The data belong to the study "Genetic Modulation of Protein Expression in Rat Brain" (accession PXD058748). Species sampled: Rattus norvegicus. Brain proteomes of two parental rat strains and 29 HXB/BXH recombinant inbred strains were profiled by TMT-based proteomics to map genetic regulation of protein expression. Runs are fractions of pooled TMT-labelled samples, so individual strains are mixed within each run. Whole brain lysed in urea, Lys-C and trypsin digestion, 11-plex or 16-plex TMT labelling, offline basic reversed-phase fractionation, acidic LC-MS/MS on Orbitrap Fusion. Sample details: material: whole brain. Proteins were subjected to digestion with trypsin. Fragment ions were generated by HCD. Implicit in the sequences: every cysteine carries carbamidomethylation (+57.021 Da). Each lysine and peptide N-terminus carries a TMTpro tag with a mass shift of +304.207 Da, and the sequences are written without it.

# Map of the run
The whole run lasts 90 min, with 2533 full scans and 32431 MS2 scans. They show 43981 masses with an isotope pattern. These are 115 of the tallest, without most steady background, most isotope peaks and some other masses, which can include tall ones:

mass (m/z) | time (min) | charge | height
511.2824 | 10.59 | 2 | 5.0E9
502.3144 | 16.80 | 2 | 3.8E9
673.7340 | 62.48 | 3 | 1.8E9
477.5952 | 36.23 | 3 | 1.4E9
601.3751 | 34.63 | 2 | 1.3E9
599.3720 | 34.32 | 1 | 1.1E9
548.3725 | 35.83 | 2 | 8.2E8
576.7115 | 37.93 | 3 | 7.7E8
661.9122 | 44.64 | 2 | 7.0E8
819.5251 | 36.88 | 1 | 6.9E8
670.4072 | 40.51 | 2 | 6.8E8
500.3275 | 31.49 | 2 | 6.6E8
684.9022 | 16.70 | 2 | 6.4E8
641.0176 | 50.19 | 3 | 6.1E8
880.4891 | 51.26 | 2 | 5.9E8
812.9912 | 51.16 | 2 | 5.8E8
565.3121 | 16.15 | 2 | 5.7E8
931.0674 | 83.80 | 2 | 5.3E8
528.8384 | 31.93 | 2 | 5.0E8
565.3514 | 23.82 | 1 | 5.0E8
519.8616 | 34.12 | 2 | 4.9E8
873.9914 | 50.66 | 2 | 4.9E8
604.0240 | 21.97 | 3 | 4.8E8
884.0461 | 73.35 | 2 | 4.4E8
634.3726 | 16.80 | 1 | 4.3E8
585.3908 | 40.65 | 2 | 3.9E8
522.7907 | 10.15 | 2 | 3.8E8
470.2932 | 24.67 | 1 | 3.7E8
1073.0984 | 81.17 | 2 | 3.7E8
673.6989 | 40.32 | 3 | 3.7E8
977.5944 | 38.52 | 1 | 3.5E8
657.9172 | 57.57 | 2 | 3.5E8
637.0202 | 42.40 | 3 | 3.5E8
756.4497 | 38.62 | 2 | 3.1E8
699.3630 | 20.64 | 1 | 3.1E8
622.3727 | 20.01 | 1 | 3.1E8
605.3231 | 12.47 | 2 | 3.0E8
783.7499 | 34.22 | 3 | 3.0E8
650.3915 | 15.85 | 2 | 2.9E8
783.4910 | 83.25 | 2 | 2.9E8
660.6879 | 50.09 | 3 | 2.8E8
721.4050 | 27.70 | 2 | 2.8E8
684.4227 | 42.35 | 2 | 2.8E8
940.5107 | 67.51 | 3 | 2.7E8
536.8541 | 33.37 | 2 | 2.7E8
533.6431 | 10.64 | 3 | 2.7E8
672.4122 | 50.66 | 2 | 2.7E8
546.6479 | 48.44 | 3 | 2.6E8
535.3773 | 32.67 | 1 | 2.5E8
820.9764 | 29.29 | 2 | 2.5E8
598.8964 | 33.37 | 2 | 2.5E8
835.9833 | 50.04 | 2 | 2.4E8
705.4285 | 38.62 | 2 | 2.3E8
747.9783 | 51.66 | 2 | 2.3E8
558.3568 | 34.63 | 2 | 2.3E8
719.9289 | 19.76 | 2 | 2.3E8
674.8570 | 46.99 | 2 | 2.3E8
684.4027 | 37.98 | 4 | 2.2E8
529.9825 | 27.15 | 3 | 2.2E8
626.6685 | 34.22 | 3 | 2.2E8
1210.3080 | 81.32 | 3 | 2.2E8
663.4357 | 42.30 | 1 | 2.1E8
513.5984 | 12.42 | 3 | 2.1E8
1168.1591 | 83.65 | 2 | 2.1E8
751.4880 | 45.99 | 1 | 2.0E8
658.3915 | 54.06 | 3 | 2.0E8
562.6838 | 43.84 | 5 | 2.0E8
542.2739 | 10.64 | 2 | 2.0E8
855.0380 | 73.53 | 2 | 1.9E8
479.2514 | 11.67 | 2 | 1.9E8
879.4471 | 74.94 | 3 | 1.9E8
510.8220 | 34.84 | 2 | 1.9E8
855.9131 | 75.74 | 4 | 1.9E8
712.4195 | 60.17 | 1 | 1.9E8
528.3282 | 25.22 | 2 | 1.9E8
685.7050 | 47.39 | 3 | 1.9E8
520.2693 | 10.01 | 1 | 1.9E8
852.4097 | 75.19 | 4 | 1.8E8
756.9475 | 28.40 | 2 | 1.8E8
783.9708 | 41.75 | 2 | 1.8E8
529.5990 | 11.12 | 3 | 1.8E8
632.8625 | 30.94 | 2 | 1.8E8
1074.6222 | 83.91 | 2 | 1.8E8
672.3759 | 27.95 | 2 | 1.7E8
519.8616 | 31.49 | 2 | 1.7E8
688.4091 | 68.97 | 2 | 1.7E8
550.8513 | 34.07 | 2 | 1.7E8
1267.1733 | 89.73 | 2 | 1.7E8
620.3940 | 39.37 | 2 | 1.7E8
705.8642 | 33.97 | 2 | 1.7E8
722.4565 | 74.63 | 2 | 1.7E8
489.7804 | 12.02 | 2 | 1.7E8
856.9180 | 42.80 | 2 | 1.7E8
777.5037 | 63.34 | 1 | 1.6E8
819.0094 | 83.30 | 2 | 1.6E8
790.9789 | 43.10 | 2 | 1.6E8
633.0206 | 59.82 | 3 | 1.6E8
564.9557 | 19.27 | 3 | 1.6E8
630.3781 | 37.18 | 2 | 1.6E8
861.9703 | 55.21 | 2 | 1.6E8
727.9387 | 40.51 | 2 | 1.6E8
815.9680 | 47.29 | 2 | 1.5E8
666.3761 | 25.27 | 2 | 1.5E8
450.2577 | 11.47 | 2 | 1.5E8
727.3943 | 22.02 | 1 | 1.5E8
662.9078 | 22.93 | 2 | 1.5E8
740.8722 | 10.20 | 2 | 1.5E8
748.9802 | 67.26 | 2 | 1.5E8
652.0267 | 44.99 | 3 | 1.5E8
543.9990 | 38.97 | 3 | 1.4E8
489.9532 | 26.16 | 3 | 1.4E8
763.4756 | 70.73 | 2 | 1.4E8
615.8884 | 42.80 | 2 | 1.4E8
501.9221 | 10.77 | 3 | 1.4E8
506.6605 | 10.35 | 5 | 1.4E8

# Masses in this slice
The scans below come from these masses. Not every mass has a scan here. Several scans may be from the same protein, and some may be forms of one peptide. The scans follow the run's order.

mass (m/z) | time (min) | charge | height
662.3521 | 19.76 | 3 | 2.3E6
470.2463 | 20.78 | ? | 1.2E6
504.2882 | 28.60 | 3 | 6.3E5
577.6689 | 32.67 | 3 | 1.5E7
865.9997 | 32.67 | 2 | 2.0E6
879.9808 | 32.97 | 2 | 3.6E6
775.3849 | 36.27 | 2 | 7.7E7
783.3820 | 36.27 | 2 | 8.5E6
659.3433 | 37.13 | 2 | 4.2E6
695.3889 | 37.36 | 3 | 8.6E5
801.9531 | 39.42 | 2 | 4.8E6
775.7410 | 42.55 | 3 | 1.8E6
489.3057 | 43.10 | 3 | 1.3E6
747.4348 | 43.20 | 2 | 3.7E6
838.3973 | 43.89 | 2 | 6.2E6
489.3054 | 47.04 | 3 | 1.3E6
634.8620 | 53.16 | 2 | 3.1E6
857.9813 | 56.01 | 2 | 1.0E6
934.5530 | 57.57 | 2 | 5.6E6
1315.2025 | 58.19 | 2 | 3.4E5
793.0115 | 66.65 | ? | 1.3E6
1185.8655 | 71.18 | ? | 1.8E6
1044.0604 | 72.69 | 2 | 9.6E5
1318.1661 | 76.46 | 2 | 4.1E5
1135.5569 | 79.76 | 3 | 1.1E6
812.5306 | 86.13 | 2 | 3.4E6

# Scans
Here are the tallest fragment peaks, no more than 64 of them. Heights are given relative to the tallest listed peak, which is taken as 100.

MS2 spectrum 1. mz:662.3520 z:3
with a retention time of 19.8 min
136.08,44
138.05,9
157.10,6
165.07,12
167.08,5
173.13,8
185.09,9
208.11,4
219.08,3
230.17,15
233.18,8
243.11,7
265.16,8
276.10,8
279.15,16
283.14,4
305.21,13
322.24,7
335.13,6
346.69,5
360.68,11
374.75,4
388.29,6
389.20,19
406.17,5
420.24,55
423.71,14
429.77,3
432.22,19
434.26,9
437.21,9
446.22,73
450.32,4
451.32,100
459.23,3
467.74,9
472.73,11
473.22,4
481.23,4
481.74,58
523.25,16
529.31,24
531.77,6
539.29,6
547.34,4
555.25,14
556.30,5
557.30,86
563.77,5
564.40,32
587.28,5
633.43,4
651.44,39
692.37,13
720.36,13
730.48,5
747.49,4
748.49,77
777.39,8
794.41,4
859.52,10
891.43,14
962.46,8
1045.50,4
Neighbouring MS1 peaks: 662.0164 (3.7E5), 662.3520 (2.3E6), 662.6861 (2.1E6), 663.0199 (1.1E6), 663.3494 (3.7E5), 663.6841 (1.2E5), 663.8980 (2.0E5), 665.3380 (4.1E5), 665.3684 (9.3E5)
Peptide: DHYGNAM[Oxidation]QPSIK
Estimated confidence: very strong, 99%
Alternative assignments: none close
Peak assignments:
- y1, 451.32
- b2, 557.30
- y4, 748.49
- b5^2, 446.22
- b6^2, 481.74
- b1, 420.24
- immonium Y, 136.08
- y3, 651.44
- y2, 564.40
- a2, 529.31
- b4^2, 389.20
- b2^2, 279.15
- b7^2, 555.25
- b5, 891.43
- a3, 692.37
- intact tag, 305.21
- b3, 720.36
- b3^2, 360.68
- b6-H2O^2, 472.73
- y5-NH3, 859.52
- b5-H2O^2, 437.21
- internal PS, 185.09
- b6, 962.46
- internal M[Oxidation]Q, 276.10
- b4, 777.39
- internal GNA, 243.11
- internal YGN, 335.13
- internal PS-CO, 157.10
- b2-H2O, 539.29
- internal PS-H2O, 167.08
- internal YGNA, 406.17
- y4-H2O, 730.48
- y3-H2O, 633.43
- b7-CH4SO, 1045.50
- b6-NH3^2, 473.22
- y4^2, 374.75
- y5-H2O^2, 429.77
- internal AM[Oxidation], 219.08

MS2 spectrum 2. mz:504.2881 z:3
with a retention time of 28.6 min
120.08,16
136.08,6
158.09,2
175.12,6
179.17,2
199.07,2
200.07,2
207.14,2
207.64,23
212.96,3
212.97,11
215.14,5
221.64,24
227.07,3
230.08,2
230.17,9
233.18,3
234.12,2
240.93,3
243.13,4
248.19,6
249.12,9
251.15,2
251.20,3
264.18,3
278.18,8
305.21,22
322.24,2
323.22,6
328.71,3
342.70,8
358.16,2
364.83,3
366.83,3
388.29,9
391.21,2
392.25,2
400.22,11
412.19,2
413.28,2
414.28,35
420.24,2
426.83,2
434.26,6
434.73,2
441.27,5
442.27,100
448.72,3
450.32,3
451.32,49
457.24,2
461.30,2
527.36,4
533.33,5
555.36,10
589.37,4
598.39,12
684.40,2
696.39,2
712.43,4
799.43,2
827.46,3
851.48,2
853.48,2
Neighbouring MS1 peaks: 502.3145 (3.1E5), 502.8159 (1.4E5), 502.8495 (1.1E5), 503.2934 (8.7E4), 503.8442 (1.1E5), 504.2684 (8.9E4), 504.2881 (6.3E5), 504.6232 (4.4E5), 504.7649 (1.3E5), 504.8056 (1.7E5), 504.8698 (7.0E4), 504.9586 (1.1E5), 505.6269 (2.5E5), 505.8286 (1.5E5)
Peptide: HLEDNFK
Estimated confidence: very strong, 99%
Alternative assignments: none close
Peak assignments:
- b1, 442.27
- y1, 451.32
- a1, 414.28
- b1^2, 221.64
- intact tag, 305.21
- immonium F, 120.08
- y2, 598.39
- b4^2, 400.22
- b2, 555.36
- b2^2, 278.18
- b3^2, 342.70
- internal LE-CO, 215.14
- y3, 712.43
- internal LE, 243.13
- a2, 527.36
- b5-NH3^2, 448.72
- y4, 827.46
- b4, 799.43
- internal DN, 230.08
- b4-H2O^2, 391.21
- b5^2, 457.24
- internal LED, 358.16
- b3, 684.40

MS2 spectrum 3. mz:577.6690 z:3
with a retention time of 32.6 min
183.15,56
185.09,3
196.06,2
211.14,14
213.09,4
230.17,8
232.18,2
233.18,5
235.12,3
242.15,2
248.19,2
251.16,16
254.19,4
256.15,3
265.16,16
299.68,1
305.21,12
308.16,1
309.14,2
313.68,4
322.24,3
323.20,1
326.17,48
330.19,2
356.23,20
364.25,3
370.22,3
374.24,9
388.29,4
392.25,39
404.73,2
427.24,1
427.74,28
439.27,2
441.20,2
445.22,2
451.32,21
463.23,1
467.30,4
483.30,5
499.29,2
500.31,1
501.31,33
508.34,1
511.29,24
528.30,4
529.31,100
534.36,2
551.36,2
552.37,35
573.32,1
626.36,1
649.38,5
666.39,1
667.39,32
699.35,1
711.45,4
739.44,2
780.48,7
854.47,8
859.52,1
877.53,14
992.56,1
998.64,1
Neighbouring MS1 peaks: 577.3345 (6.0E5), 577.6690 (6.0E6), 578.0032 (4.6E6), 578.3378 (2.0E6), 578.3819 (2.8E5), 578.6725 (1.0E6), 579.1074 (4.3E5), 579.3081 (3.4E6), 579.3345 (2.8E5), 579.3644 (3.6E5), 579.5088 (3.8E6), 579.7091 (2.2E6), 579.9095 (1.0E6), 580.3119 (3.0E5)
Peptide: SHPLDPIDTK
Estimated confidence: very strong, 99%
Alternative assignments: none close
Peak assignments:
- b2, 529.31
- internal PL-CO, 183.15
- internal PLD, 326.17
- b1, 392.25
- y2, 552.37
- a2, 501.31
- y3, 667.39
- b5^2, 427.74
- b2-H2O, 511.29
- y1, 451.32
- b2^2, 265.16
- internal PL, 211.14
- y5, 877.53
- intact tag, 305.21
- b5, 854.47
- y4, 780.48
- y3-H2O, 649.38
- internal DP, 213.09
- b3^2, 313.68
- a4, 711.45
- a1, 364.25
- internal DP-CO, 185.09
- b2-H2O^2, 256.15
- internal HP, 235.12
- b4^2, 370.22
- internal DPID, 441.20
- b4, 739.44
- y2-H2O, 534.36
- y5^2, 439.27
- internal HPLD, 463.23
- y6, 992.56
- b3, 626.36
- y5-H2O, 859.52

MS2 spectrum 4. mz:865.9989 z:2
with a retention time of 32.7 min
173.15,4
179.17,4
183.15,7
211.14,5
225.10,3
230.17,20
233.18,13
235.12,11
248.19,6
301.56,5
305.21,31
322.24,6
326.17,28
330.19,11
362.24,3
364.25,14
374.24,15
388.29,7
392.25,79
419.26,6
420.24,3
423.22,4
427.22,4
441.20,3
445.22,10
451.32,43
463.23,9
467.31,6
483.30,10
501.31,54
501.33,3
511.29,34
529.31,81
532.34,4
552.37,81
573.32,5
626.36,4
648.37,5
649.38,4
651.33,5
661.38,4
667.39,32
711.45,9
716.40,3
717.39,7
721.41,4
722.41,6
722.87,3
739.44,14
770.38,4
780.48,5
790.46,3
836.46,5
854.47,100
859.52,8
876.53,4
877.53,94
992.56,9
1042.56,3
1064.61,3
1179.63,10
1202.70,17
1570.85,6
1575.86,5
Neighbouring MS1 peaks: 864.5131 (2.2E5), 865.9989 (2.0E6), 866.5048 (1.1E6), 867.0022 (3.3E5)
Same neutral mass as scan 3, at another charge and at about the same time. The peaks in common include that scan's b4, b5, y1, y2, y3, y4, y5 and y6.
Peptide: SHPLDPIDTK
Estimated confidence: very strong, 99%
Alternative assignments: none close
Peak assignments:
- b5, 854.47
- y5, 877.53
- y2, 552.37
- b2, 529.31
- b1, 392.25
- a2, 501.31
- y1, 451.32
- b2-H2O, 511.29
- y3, 667.39
- intact tag, 305.21
- internal PLD, 326.17
- y8, 1202.70
- a1, 364.25
- b4, 739.44
- internal HP, 235.12
- b8, 1179.63
- internal HPLD, 463.23
- y6, 992.56
- a4, 711.45
- y5-H2O, 859.52
- internal PL-CO, 183.15
- b5-H2O, 836.46
- internal PLDPID, 651.33
- internal PL, 211.14
- y4, 780.48
- internal PIDT, 427.22
- b3, 626.36
- y3-H2O, 649.38
- y9-H2O^2, 661.38
- internal PLDP, 423.22
- internal DPID, 441.20
- b7, 1064.61

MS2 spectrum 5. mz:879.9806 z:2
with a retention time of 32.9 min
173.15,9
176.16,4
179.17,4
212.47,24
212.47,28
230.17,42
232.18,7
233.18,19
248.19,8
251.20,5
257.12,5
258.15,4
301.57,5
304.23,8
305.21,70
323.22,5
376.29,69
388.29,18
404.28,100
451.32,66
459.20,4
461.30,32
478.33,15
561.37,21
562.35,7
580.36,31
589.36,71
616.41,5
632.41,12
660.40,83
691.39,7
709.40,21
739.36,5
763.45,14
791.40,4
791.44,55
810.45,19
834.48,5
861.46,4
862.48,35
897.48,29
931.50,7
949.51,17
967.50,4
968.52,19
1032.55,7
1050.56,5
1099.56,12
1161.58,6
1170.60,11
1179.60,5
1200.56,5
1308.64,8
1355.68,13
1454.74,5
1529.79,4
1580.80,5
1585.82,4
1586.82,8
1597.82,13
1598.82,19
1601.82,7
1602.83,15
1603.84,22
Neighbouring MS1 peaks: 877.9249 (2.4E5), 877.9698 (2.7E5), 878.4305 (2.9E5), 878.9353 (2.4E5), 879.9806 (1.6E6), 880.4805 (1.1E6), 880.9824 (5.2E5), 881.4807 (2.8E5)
Peptide: VGQAMASTEEK
Estimated confidence: very strong, 99%
Alternative assignments: none close
Peak assignments:
- b1, 404.28
- b4, 660.40
- b3, 589.36
- intact tag, 305.21
- a1, 376.29
- y1, 451.32
- b5, 791.44
- b6, 862.48
- b2, 461.30
- y2, 580.36
- y5, 897.48
- y3, 709.40
- a3, 561.37
- y6, 968.52
- y4, 810.45
- b7, 949.51
- a5, 763.45
- y10, 1355.68
- a4, 632.41
- y7, 1099.56
- y8, 1170.60
- b10, 1308.64
- b8-H2O, 1032.55
- y3-H2O, 691.39
- b7-H2O, 931.50
- y2-H2O, 562.35
- b9-H2O, 1161.58
- internal GQA, 257.12
- b9, 1179.60
- b8, 1050.56
- a6, 834.48

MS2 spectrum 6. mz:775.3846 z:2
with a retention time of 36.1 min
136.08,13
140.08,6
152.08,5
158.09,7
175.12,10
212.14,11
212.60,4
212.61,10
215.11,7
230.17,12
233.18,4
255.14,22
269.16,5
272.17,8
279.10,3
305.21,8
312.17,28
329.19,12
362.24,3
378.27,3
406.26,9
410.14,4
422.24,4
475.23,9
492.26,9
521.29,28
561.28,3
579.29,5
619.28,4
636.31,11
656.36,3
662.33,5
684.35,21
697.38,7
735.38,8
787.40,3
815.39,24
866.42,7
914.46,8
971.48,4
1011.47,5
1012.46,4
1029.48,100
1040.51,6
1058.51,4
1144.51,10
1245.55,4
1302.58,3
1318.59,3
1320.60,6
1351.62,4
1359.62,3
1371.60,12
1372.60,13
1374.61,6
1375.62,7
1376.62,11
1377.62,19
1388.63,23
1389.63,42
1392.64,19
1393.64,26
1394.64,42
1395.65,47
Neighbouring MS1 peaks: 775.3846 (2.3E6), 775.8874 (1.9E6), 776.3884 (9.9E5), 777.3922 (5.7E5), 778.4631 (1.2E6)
Peptide: TDYMVGSYGPR
Estimated confidence: very strong, 99%
Alternative assignments: none close
Peak assignments:
- y9, 1029.48
- b2, 521.29
- y3-NH3, 312.17
- b4, 815.39
- y2-NH3, 255.14
- b3, 684.35
- immonium Y, 136.08
- y3, 329.19
- y6, 636.31
- y10, 1144.51
- y1, 175.12
- y4, 492.26
- y4-NH3, 475.23
- b1, 406.26
- intact tag, 305.21
- y2, 272.17
- y7, 735.38
- b5, 914.46
- y1-NH3, 158.09
- y8, 866.42
- b7-H2O, 1040.51
- y9-H2O, 1011.47
- y5, 579.29
- b7, 1058.51
- internal DYM, 410.14
- b6, 971.48
- y6-NH3, 619.28
- y9-NH3, 1012.46
- a4, 787.40
- y5-H2O, 561.28
- a3, 656.36
- a1, 378.27
- internal DY, 279.10

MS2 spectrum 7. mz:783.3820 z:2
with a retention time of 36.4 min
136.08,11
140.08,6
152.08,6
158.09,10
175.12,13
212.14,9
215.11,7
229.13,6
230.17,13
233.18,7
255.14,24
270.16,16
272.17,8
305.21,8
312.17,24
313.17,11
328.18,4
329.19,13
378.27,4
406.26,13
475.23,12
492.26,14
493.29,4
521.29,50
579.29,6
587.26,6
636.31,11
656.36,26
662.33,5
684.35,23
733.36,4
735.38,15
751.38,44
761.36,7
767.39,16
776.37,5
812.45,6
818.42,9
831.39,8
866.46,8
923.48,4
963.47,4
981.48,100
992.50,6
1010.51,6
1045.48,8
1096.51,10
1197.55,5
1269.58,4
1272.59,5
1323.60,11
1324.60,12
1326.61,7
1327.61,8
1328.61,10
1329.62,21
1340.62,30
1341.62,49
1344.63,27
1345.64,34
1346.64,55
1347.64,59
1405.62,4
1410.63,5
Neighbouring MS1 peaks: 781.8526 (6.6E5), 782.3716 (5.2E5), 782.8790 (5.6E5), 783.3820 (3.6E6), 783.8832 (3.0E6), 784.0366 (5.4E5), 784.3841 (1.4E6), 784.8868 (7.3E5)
Relative to scan 6, the neutral mass is about 15.99 Da heavier. Shared peaks include scan 6's b3, y1, y2, y3, y4, y5, y6 and y7. Moved by the same mass: scan 6's b4 to 831.39, y9 to 1045.48.
Peptide: TDYM[Oxidation]VGSYGPR
Estimated confidence: very strong, 99%
Alternative assignments: none close
Peak assignments:
- y9-CH4SO, 981.48
- b2, 521.29
- parent-CH4SO^2, 751.38
- a3, 656.36
- y2-NH3, 255.14
- y3-NH3, 312.17
- b3, 684.35
- b4-CH4SO, 767.39
- y7, 735.38
- y4, 492.26
- y1, 175.12
- b1, 406.26
- y3, 329.19
- y4-NH3, 475.23
- y6, 636.31
- immonium Y, 136.08
- y1-NH3, 158.09
- y10-CH4SO, 1096.51
- y8-CH4SO, 818.42
- b5-CH4SO, 866.46
- intact tag, 305.21
- b4, 831.39
- y2, 272.17
- y9, 1045.48
- y5, 579.29
- b7-CH4SO, 1010.51
- a1, 378.27
- b6-CH4SO, 923.48
- a2, 493.29

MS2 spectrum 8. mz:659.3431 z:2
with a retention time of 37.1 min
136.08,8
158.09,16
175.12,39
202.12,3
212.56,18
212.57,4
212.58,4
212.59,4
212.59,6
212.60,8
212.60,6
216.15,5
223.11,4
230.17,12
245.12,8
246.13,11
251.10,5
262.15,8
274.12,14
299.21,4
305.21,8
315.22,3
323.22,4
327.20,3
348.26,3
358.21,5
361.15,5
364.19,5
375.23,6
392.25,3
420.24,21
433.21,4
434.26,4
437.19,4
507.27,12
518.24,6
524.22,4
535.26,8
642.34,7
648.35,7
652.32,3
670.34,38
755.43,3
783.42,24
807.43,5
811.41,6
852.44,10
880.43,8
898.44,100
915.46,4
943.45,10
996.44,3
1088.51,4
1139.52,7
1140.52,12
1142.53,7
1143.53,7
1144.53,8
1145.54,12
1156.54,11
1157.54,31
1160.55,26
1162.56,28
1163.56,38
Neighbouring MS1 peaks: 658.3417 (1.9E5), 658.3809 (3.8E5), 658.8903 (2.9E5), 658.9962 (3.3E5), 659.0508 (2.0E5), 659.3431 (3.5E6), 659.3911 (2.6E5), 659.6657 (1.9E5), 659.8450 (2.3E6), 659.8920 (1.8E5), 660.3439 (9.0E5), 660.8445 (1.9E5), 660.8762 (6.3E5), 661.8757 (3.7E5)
Peptide: DSYLCLSR
Estimated confidence: very strong, 99%
Alternative assignments: none close
Peak assignments:
- y7, 898.44
- y1, 175.12
- b3, 670.34
- b4, 783.42
- b1, 420.24
- y1-NH3, 158.09
- internal LC, 274.12
- b2, 507.27
- internal LC-CO, 246.13
- b5, 943.45
- y2-NH3, 245.12
- immonium Y, 136.08
- y7-H2O, 880.43
- intact tag, 305.21
- y4, 535.26
- y2, 262.15
- y5, 648.35
- a3, 642.34
- y4-NH3, 518.24
- y3, 375.23
- y6, 811.41
- y3-NH3, 358.21
- internal SY, 251.10
- internal SYL, 364.19
- internal CLS, 361.15
- a5, 915.46
- internal SYLC, 524.22
- internal YLC, 437.19
- internal SY-CO, 223.11
- a4, 755.43
- b3-H2O, 652.32
- a1, 392.25

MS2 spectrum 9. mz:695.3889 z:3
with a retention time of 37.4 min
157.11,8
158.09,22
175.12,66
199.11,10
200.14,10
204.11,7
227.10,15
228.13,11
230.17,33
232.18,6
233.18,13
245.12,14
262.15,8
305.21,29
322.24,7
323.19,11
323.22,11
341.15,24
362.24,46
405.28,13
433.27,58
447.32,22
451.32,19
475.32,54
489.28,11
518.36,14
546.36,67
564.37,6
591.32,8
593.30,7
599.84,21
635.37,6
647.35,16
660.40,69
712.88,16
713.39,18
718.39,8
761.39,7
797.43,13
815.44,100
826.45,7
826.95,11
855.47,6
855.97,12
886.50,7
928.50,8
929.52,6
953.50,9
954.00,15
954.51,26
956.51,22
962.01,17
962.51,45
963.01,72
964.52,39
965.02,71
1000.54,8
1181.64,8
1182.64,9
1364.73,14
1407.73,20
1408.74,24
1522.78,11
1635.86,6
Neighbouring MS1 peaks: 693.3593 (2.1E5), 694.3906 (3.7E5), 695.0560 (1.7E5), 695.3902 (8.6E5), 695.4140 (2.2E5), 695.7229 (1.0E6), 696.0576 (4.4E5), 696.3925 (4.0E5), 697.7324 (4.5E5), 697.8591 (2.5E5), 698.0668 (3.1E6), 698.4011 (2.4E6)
Peptide: QLNPENIRPAGTGGLSR
Estimated confidence: very strong, 99%
Alternative assignments: none close
Peak assignments:
- y9, 815.44
- b3, 660.40
- b2, 546.36
- y1, 175.12
- b1, 433.27
- intact tag, 305.21
- y10-NH3, 954.51
- y14-NH3 M+1, 1408.74
- internal NPE, 341.15
- y1-NH3, 158.09
- y12^2, 599.84
- y14-NH3, 1407.73
- y14^2 M+1, 713.39
- y14^2, 712.88
- y7, 647.35
- internal PE, 227.10
- a2, 518.36
- y2-NH3, 245.12
- y9-H2O, 797.43
- a1, 405.28
- b14^2 M+1, 855.97
- b13^2, 826.95
- y5, 489.28
- internal LN, 228.13
- internal LN-CO, 200.14
- internal PE-CO, 199.11
- y12-NH3 M+1, 1182.64
- y12-NH3^2, 591.32
- y1-H2O, 157.11
- b6, 1000.54
- y2, 262.15
- y12-NH3, 1181.64
- y8, 718.39
- y16^2, 826.45
- b5, 886.50
- y15-NH3^2, 761.39
- b14^2, 855.47
- b13-NH3, 1635.86
- b8^2, 635.37

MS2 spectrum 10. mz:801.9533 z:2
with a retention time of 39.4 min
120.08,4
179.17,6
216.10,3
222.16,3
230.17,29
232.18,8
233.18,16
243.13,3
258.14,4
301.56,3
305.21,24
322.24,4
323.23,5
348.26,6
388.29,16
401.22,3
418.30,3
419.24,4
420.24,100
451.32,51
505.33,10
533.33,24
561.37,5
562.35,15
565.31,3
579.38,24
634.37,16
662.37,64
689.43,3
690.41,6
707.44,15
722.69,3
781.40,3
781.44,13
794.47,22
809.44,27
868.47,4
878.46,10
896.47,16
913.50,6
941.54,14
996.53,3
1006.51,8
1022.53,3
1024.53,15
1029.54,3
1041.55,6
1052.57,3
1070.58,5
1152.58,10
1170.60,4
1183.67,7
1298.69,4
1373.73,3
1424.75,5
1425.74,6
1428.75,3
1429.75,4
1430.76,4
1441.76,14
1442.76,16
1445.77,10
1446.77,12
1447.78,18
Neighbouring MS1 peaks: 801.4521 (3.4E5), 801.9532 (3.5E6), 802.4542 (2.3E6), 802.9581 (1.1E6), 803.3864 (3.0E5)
Peptide: DLEFSQQK
Estimated confidence: very strong, 99%
Alternative assignments: none close
Peak assignments:
- b1, 420.24
- b3, 662.37
- y1, 451.32
- b4, 809.44
- b2, 533.33
- intact tag, 305.21
- y2, 579.38
- y4, 794.47
- a3, 634.37
- b5, 896.47
- b6, 1024.53
- y2-NH3, 562.35
- y3, 707.44
- y5, 941.54
- a4, 781.44
- b7, 1152.58
- b5-H2O, 878.46
- a2, 505.33
- b6-H2O, 1006.51
- y7, 1183.67
- y3-NH3, 690.41
- y6, 1070.58
- y2-H2O, 561.37
- immonium F, 120.08
- a5, 868.47
- internal SQ, 216.10
- y6-H2O, 1052.57
- internal LE, 243.13
- a6, 996.53
- y3-H2O, 689.43

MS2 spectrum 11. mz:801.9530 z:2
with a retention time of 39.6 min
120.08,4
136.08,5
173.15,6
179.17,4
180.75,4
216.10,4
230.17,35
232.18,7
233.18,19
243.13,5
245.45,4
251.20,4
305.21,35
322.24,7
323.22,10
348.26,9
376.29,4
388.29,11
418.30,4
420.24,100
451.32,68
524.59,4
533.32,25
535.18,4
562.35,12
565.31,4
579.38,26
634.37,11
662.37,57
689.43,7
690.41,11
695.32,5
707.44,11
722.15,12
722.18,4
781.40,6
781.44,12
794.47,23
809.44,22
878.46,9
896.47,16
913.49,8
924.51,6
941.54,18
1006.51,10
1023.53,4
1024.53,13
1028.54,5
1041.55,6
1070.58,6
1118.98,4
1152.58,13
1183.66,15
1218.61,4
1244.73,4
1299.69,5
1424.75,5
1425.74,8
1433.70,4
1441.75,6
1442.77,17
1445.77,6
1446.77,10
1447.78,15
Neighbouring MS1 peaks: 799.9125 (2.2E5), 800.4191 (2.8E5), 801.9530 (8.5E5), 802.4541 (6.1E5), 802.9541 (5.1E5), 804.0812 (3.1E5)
The same precursor as scan 10 and at about the same time. Shared peaks include that scan's b7, y1, y2, y3, y4, y5, y6 and y7.
Peptide: DLEFSQQK
Estimated confidence: very strong, 99%
Alternative assignments: none close
Peak assignments:
- b1, 420.24
- y1, 451.32
- b3, 662.37
- intact tag, 305.21
- y2, 579.38
- b2, 533.32
- y4, 794.47
- b4, 809.44
- y5, 941.54
- b5, 896.47
- y7, 1183.66
- b7, 1152.58
- b6, 1024.53
- y2-NH3, 562.35
- a4, 781.44
- a3, 634.37
- y3-NH3, 690.41
- y3, 707.44
- b6-H2O, 1006.51
- b5-H2O, 878.46
- y3-H2O, 689.43
- y6, 1070.58
- y5-NH3, 924.51
- internal LE, 243.13
- immonium F, 120.08
- internal SQ, 216.10

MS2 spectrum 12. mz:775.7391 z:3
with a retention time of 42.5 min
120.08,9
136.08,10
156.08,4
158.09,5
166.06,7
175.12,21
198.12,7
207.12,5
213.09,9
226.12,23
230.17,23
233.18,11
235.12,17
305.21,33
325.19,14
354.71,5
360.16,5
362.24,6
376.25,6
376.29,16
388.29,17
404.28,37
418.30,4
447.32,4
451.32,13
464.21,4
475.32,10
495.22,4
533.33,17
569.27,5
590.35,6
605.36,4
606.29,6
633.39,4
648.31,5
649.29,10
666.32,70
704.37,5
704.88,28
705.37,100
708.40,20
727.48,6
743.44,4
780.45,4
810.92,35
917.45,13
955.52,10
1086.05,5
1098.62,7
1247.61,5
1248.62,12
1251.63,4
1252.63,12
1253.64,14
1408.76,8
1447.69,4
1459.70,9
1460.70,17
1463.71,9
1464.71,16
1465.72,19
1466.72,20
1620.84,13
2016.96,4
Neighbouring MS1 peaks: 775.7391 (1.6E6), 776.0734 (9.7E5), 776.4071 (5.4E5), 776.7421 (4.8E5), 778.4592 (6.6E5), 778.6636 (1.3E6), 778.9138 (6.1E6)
Peptide: VEGDPDFYKPGSSYR
Estimated confidence: very strong, 99%
Alternative assignments: none close
Peak assignments:
- b4, 705.37
- y6, 666.32
- b1, 404.28
- y11^2, 810.92
- intact tag, 305.21
- y9^2, 704.88
- y1, 175.12
- b2, 533.33
- a1, 376.29
- y11, 1620.84
- b6, 917.45
- internal PDFYK, 955.52
- y6-NH3, 649.29
- immonium Y, 136.08
- immonium F, 120.08
- internal DP, 213.09
- y9, 1408.76
- y7, 1098.62
- b3, 590.35
- internal PDF, 360.16
- y5, 569.27
- y1-NH3, 158.09
- y6-H2O, 648.31
- y4-NH3, 495.22
- internal FYK, 743.44

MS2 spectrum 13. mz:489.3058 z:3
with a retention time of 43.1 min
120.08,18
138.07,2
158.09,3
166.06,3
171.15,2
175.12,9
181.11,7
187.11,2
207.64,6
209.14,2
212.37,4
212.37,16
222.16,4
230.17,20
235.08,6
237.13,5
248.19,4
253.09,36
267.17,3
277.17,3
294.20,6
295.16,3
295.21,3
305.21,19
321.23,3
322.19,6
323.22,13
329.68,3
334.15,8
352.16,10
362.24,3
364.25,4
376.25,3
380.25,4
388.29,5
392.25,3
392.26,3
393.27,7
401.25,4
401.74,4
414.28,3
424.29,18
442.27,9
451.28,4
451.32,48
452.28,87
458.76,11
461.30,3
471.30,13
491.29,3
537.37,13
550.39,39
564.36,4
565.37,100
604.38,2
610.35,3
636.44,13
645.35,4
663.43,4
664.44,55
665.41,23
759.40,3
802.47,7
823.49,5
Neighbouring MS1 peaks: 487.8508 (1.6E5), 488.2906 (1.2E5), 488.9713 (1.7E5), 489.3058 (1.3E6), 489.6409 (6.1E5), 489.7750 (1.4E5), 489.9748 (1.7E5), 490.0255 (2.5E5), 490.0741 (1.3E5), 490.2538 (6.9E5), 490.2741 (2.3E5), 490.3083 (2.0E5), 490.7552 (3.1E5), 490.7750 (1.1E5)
Peptide: FLVHDVK
Estimated confidence: very strong, 99%
Alternative assignments: none close
Peak assignments:
- b2, 565.37
- b1, 452.28
- b3, 664.44
- y1, 451.32
- y2, 550.39
- internal HD, 253.09
- y3, 665.41
- intact tag, 305.21
- a1, 424.29
- immonium F, 120.08
- a2, 537.37
- a3, 636.44
- b5^2, 458.76
- internal VHD, 352.16
- y5-H2O^2, 442.27
- y4, 802.47
- internal VH, 237.13
- y4^2, 401.74
- b4^2, 401.25
- b4-H2O^2, 392.25
- internal VH-CO, 209.14

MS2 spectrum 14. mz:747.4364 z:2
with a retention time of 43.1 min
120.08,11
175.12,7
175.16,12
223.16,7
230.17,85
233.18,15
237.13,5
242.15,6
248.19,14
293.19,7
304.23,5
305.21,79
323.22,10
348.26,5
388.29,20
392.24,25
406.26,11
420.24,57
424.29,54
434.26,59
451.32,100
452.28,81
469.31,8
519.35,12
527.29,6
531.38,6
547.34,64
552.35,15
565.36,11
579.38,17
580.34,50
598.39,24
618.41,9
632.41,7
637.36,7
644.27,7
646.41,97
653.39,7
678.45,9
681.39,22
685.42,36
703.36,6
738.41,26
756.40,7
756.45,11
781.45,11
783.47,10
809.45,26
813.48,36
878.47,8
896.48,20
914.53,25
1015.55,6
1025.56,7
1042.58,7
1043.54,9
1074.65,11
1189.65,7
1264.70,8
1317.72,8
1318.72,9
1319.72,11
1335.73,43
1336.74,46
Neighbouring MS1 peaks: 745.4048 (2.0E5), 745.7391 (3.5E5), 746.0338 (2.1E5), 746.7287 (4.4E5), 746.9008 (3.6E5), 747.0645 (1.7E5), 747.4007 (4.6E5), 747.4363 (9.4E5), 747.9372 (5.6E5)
Peptide: FQTGASFK
Estimated confidence: very strong, 99%
Alternative assignments: none close
Peak assignments:
- y1, 451.32
- b1, 452.28
- intact tag, 305.21
- a1, 424.29
- b2, 580.34
- y5, 813.48
- y3, 685.42
- b5, 809.45
- b4, 738.41
- y6, 914.53
- y2, 598.39
- b3, 681.39
- b6, 896.48
- a2, 552.35
- immonium F, 120.08
- a5, 781.45
- y4, 756.45
- b7, 1043.54
- b6-H2O, 878.47
- y7-NH3, 1025.56
- a3, 653.39
- y7, 1042.58
- a7, 1015.55

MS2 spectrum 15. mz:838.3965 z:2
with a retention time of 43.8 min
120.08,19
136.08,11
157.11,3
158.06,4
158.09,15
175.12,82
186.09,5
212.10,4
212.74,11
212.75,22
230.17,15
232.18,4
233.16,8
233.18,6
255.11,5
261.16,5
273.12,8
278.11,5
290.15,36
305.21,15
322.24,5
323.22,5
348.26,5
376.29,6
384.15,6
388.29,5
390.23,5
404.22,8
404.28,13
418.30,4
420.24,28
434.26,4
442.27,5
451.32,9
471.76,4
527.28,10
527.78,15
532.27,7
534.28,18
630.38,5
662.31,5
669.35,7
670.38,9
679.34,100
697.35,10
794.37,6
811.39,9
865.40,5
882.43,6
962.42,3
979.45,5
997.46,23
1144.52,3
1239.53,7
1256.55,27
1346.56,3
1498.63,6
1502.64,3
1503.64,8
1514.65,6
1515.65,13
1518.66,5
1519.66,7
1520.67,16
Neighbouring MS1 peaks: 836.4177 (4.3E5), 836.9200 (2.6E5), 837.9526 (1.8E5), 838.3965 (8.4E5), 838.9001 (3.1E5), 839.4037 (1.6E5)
Peptide: DNYNADFLEDR
Estimated confidence: very strong, 99%
Alternative assignments: none close
Peak assignments:
- y5, 679.34
- y1, 175.12
- y2, 290.15
- b1, 420.24
- y10, 1256.55
- b6, 997.46
- immonium F, 120.08
- b2, 534.28
- y1-NH3, 158.09
- intact tag, 305.21
- immonium Y, 136.08
- b3, 697.35
- b4, 811.39
- y2-NH3, 273.12
- internal FL-CO, 233.16
- y10-NH3, 1239.53
- y4, 532.27
- a3, 669.35
- y6, 794.37
- b5, 882.43
- internal NY, 278.11
- internal FL, 261.16
- y8, 979.45
- y5-NH3, 662.31
- y7, 865.40
- internal NA, 186.09
- y8-NH3, 962.42
- b7, 1144.52
- y1-H2O, 157.11

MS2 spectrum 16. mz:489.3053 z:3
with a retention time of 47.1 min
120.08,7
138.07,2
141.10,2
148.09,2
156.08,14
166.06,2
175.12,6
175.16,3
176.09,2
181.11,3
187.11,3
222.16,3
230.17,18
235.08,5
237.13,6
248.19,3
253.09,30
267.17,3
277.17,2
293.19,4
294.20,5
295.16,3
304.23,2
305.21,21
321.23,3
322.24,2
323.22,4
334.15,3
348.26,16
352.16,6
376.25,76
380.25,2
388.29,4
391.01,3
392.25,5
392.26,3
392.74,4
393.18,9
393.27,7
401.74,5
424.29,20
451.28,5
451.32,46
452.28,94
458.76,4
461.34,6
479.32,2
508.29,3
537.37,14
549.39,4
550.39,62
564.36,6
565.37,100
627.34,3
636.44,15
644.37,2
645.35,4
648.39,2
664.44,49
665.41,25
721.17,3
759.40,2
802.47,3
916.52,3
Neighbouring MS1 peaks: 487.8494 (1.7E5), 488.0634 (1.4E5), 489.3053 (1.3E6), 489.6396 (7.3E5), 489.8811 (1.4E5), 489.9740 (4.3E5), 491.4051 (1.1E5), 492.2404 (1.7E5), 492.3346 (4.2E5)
Same precursor as scan 13, but 4 min later. Shared peaks include that scan's b2, b3, b5^2, y1, y2, y3, y4 and y4^2.
Peptide: FLVHDVK
Estimated confidence: very strong, 99%
Alternative assignments: none close
Peak assignments:
- b2, 565.37
- b1, 452.28
- y2, 550.39
- b3, 664.44
- y1, 451.32
- internal HD, 253.09
- y3, 665.41
- intact tag, 305.21
- a1, 424.29
- a3, 636.44
- a2, 537.37
- immonium F, 120.08
- internal VHD, 352.16
- internal VH, 237.13
- y4^2, 401.74
- b4-H2O^2, 392.25
- y4-H2O^2, 392.74
- b5^2, 458.76
- y4, 802.47
- b6^2, 508.29
- b5, 916.52
- y3-NH3, 648.39

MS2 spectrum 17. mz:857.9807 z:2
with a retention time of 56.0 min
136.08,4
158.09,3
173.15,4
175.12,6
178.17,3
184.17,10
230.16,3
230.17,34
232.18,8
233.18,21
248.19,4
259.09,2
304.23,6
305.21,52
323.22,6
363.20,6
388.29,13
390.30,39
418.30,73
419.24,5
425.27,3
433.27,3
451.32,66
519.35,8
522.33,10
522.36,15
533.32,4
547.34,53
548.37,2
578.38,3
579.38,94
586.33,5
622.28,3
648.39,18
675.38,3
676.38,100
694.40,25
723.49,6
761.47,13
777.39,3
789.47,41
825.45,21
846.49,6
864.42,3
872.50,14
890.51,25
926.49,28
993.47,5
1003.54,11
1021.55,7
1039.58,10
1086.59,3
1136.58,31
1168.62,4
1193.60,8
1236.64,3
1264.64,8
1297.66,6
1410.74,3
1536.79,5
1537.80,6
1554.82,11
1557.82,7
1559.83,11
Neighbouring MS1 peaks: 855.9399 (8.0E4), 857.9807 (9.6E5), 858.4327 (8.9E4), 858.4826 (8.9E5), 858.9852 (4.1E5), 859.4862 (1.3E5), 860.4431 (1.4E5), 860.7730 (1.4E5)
Peptide: LEEITMDGAK
Estimated confidence: very strong, 99%
Alternative assignments: none close
Peak assignments:
- b3, 676.38
- y3, 579.38
- b1, 418.30
- y1, 451.32
- b2, 547.34
- intact tag, 305.21
- b4, 789.47
- a1, 390.30
- b7, 1136.58
- y6, 926.49
- y4, 694.40
- b5, 890.51
- y5, 825.45
- a3, 648.39
- y2, 522.36
- b5-H2O, 872.50
- a4, 761.47
- b6-H2O, 1003.54
- y7, 1039.58
- b9, 1264.64
- a2, 519.35
- b8, 1193.60
- b6, 1021.55
- y9, 1297.66
- y8, 1168.62
- a9, 1236.64
- internal EE, 259.09

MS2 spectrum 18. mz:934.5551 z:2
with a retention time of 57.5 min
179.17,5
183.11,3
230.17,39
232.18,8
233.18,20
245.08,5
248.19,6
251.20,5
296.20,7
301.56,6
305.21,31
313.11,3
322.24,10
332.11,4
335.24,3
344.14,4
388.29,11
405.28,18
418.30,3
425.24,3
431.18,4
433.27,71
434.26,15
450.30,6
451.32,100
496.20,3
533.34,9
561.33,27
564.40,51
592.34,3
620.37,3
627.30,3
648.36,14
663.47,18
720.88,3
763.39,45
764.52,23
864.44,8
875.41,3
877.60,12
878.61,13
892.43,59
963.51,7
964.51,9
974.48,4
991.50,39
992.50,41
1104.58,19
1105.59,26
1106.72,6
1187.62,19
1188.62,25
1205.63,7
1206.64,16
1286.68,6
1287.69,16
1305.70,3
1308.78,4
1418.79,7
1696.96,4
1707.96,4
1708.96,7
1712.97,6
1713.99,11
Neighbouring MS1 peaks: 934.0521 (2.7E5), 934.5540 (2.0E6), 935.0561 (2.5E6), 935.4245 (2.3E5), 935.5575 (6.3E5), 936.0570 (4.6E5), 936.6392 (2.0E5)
Peptide: QQSDEVLTVIK
Estimated confidence: very strong, 99%
Alternative assignments: none close
Peak assignments:
- y1, 451.32
- b1, 433.27
- b5, 892.43
- y2, 564.40
- b4, 763.39
- b6 M+1, 992.50
- b6, 991.50
- intact tag, 305.21
- b2, 561.33
- b8-H2O M+1, 1188.62
- y4, 764.52
- b7, 1104.58
- b8-H2O, 1187.62
- a1, 405.28
- y3, 663.47
- b3, 648.36
- y5 M+1, 878.61
- y5, 877.60
- a6 M+1, 964.51
- a2, 533.34
- a5, 864.44
- a6, 963.51
- b8, 1205.63
- b9-H2O, 1286.68
- internal DE, 245.08
- b6-NH3, 974.48
- internal DEV, 344.14
- internal SDE, 332.11
- internal SDEV, 431.18
- a3, 620.37
- b5-NH3, 875.41

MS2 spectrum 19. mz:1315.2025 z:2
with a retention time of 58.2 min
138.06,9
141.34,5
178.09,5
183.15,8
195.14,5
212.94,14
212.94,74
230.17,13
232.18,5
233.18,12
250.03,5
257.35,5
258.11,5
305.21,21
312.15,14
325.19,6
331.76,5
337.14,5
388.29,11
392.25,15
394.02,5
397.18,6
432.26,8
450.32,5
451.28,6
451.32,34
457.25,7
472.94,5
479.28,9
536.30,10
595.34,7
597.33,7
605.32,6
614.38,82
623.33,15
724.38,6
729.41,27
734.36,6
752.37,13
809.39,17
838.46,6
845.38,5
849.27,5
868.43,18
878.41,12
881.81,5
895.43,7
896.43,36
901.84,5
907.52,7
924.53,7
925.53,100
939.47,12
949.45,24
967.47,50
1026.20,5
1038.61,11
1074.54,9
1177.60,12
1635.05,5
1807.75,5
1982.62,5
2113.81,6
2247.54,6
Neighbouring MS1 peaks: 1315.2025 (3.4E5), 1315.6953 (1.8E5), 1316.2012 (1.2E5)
Peptide: SSGSEGSAPINNSVIPVDYK
Estimated confidence: very strong, 99%
Alternative assignments: none close
Peak assignments:
- y5, 925.53
- y2, 614.38
- b8, 967.47
- b7, 896.43
- y1, 451.32
- y3, 729.41
- b8-H2O, 949.45
- intact tag, 305.21
- a7, 868.43
- b6, 809.39
- b1, 392.25
- b4, 623.33
- internal PVD, 312.15
- b5, 752.37
- a8, 939.47
- b7-H2O, 878.41
- b10, 1177.60
- y6, 1038.61
- b3, 536.30
- b2, 479.28
- a4, 595.34
- y5-H2O, 907.52
- a5, 724.38
- internal PIN, 325.19
- b4-H2O, 605.32
- b5-H2O, 734.36
- a2, 451.28

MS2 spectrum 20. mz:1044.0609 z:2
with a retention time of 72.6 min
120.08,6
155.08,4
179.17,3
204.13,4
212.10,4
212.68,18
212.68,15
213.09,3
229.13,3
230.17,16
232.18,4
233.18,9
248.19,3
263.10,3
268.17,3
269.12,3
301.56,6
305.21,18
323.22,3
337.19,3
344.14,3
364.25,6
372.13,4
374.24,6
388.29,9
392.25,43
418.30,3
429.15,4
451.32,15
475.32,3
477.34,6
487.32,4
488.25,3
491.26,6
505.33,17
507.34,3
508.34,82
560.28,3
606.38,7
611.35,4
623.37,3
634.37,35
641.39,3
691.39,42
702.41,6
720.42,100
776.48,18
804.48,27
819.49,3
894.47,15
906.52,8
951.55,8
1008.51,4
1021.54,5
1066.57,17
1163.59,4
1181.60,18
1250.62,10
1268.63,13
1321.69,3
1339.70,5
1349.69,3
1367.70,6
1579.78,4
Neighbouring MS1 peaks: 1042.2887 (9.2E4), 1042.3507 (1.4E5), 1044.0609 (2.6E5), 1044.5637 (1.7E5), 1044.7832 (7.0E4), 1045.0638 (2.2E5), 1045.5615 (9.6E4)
Peptide: SLEGIFDDSVPDGK
Estimated confidence: very strong, 99%
Alternative assignments: none close
Peak assignments:
- y4, 720.42
- y2, 508.34
- b1, 392.25
- b4, 691.39
- b3, 634.37
- b5, 804.48
- b8, 1181.60
- a5, 776.48
- intact tag, 305.21
- b2, 505.33
- b7, 1066.57
- y1, 451.32
- b9, 1268.63
- b9-H2O, 1250.62
- y6, 906.52
- b6, 951.55
- a3, 606.38
- a2, 477.34
- y4-H2O, 702.41
- b10, 1367.70
- immonium F, 120.08
- a1, 364.25
- a10, 1339.70
- y7, 1021.54
- b8-H2O, 1163.59
- b2-H2O, 487.32
- b12, 1579.78
- y3, 623.37
- b10-H2O, 1349.69
- internal FD, 263.10
- y5, 819.49
- y8-NH3^2, 560.28
- internal PD, 213.09

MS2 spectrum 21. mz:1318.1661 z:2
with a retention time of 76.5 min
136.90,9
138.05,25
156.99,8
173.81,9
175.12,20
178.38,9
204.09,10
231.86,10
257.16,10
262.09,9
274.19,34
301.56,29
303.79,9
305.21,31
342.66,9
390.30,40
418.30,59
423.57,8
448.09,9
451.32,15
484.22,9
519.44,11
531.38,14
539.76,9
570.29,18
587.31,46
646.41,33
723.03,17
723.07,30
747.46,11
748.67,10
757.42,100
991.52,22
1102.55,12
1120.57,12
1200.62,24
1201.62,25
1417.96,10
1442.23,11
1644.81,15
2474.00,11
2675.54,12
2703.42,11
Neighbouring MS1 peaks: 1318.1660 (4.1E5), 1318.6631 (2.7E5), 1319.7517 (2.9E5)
Peptide: LLDTEDELSDIQSDAVPSEVR
Estimated confidence: very strong, 99%
Alternative assignments: none close
Peak assignments:
- y7, 757.42
- b1, 418.30
- y5, 587.31
- a1, 390.30
- y2, 274.19
- b3, 646.41
- intact tag, 305.21
- y11 M+1, 1201.62
- y11, 1200.62
- b6, 991.52
- y1, 175.12
- y5-NH3, 570.29
- y15, 1644.81
- b2, 531.38
- b7, 1120.57
- b7-H2O, 1102.55
- b4, 747.46
- y2-NH3, 257.16

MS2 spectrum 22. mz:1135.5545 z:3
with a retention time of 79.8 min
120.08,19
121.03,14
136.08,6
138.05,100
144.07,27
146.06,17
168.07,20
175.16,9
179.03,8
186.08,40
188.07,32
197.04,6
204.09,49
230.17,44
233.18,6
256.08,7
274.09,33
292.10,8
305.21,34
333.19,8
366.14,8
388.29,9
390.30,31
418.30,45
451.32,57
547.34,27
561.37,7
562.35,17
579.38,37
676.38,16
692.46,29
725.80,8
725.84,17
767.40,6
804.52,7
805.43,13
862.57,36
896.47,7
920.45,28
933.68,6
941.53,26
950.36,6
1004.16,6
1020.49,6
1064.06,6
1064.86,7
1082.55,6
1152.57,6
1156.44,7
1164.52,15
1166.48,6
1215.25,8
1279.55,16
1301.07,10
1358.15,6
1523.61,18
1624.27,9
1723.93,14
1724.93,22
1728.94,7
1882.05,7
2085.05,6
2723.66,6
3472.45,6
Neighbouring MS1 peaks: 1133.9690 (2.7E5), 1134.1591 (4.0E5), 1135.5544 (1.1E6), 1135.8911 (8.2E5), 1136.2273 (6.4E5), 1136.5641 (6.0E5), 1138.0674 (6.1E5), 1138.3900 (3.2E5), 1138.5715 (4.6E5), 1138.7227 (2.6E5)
Peptide: LEEEDEDDEDGERGCTFLVGLIQK
Estimated confidence: very strong, 99%
Alternative assignments: none close
Peak assignments:
- y1, 451.32
- b1, 418.30
- y2, 579.38
- y5, 862.57
- intact tag, 305.21
- a1, 390.30
- y3, 692.46
- b5, 920.45
- b2, 547.34
- y14^2, 941.53
- immonium F, 120.08
- b10, 1523.61
- y2-NH3, 562.35
- b3, 676.38
- b8, 1279.55
- b7, 1164.52
- b4, 805.43
- y14, 1882.05
- y2-H2O, 561.37

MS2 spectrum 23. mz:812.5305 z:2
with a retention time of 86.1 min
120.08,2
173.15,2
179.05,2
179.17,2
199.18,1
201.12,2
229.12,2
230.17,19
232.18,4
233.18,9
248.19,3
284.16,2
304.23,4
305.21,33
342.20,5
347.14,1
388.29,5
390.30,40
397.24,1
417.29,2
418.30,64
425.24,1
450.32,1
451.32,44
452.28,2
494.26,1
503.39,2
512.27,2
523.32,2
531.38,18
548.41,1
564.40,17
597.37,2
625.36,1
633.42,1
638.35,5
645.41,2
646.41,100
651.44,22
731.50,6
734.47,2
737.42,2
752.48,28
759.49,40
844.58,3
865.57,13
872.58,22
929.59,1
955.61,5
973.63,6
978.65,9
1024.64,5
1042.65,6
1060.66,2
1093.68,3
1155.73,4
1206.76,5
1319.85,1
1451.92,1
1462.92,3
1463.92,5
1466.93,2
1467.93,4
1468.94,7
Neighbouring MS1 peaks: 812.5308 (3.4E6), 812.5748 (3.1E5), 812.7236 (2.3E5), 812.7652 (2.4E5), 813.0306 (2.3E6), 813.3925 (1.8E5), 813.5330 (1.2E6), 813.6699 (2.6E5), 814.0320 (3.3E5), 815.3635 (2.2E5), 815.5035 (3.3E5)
Peptide: ILDIITSLK
Estimated confidence: very strong, 99%
Alternative assignments: none close
Peak assignments:
- b3, 646.41
- b1, 418.30
- y1, 451.32
- a1, 390.30
- b4, 759.49
- intact tag, 305.21
- y4, 752.48
- b5, 872.58
- y3, 651.44
- b2, 531.38
- y2, 564.40
- y5, 865.57
- y6, 978.65
- b6, 973.63
- b7-H2O, 1042.65
- a4, 731.50
- b6-H2O, 955.61
- y8, 1206.76
- internal LDI, 342.20
- b8-H2O, 1155.73
- y7, 1093.68
- a5, 844.58
- b7, 1060.66
- y4-H2O, 734.47
- internal LD, 229.12
- a2, 503.39
- internal SL, 201.12
- y3-H2O, 633.42

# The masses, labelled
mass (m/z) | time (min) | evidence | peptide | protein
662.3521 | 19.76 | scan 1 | DHYGNAM[Oxidation]QPSIK | Phyhipl
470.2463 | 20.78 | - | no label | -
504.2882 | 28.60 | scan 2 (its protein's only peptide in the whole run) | HLEDNFK | Pde8a (rests on one peptide)
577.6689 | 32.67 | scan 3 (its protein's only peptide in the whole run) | SHPLDPIDTK | Qars1 (rests on one peptide)
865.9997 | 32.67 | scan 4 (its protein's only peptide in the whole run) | SHPLDPIDTK | Qars1 (rests on one peptide)
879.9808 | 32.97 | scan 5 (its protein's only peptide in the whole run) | VGQAMASTEEK | Stt3a (rests on one peptide)
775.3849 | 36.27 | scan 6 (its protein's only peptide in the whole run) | TDYMVGSYGPR | Arhgdia (rests on one peptide)
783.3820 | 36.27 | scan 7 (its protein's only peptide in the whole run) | TDYM[Oxidation]VGSYGPR | Arhgdia (rests on one peptide)
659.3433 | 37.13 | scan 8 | DSYLCLSR | Lgi3
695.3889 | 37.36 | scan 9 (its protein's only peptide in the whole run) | QLNPENIRPAGTGGLSR | Dhx30 (rests on one peptide)
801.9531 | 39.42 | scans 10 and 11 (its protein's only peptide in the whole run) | DLEFSQQK | Sugp2 (rests on one peptide)
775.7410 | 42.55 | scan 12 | VEGDPDFYKPGSSYR | Spon1
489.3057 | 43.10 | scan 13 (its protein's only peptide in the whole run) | FLVHDVK | Ribosomal protein L32 like 3 (A0ABK0M9W1) (rests on one peptide)
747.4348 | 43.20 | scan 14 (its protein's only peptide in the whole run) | FQTGASFK | Atp2b4 (rests on one peptide)
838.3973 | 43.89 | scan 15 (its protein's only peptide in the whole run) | DNYNADFLEDR | Snx16 (rests on one peptide)
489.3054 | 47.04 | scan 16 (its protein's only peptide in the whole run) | FLVHDVK | Ribosomal protein L32 like 3 (A0ABK0M9W1) (rests on one peptide)
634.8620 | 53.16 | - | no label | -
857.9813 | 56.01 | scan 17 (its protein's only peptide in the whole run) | LEEITMDGAK | Nop56 (rests on one peptide)
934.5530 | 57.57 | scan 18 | QQSDEVLTVIK | Spon1
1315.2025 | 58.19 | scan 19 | SSGSEGSAPINNSVIPVDYK | Pde1c
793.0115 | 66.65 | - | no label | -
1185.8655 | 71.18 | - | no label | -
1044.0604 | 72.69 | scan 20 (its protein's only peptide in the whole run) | SLEGIFDDSVPDGK | Tiam1 (rests on one peptide)
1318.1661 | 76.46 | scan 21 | LLDTEDELSDIQSDAVPSEVR | Pde1c
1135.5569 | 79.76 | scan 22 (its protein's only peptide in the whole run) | LEEEDEDDEDGERGCTFLVGLIQK | Capn2 (rests on one peptide)
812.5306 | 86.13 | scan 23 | ILDIITSLK | Hexb

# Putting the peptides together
- Scans 12 and 18: 2 peptides of Spondin-1 (Spon1, P35446). These scans cover residues 65-79 and 274-284 of its 807 residues.
- Scans 19 and 21: 2 peptides of Dual specificity calcium/calmodulin-dependent 3',5'-cyclic nucleotide phosphodiesterase 1C (Pde1c, Q63421). These scans cover residues 143-163 and 545-564 of its 768 residues.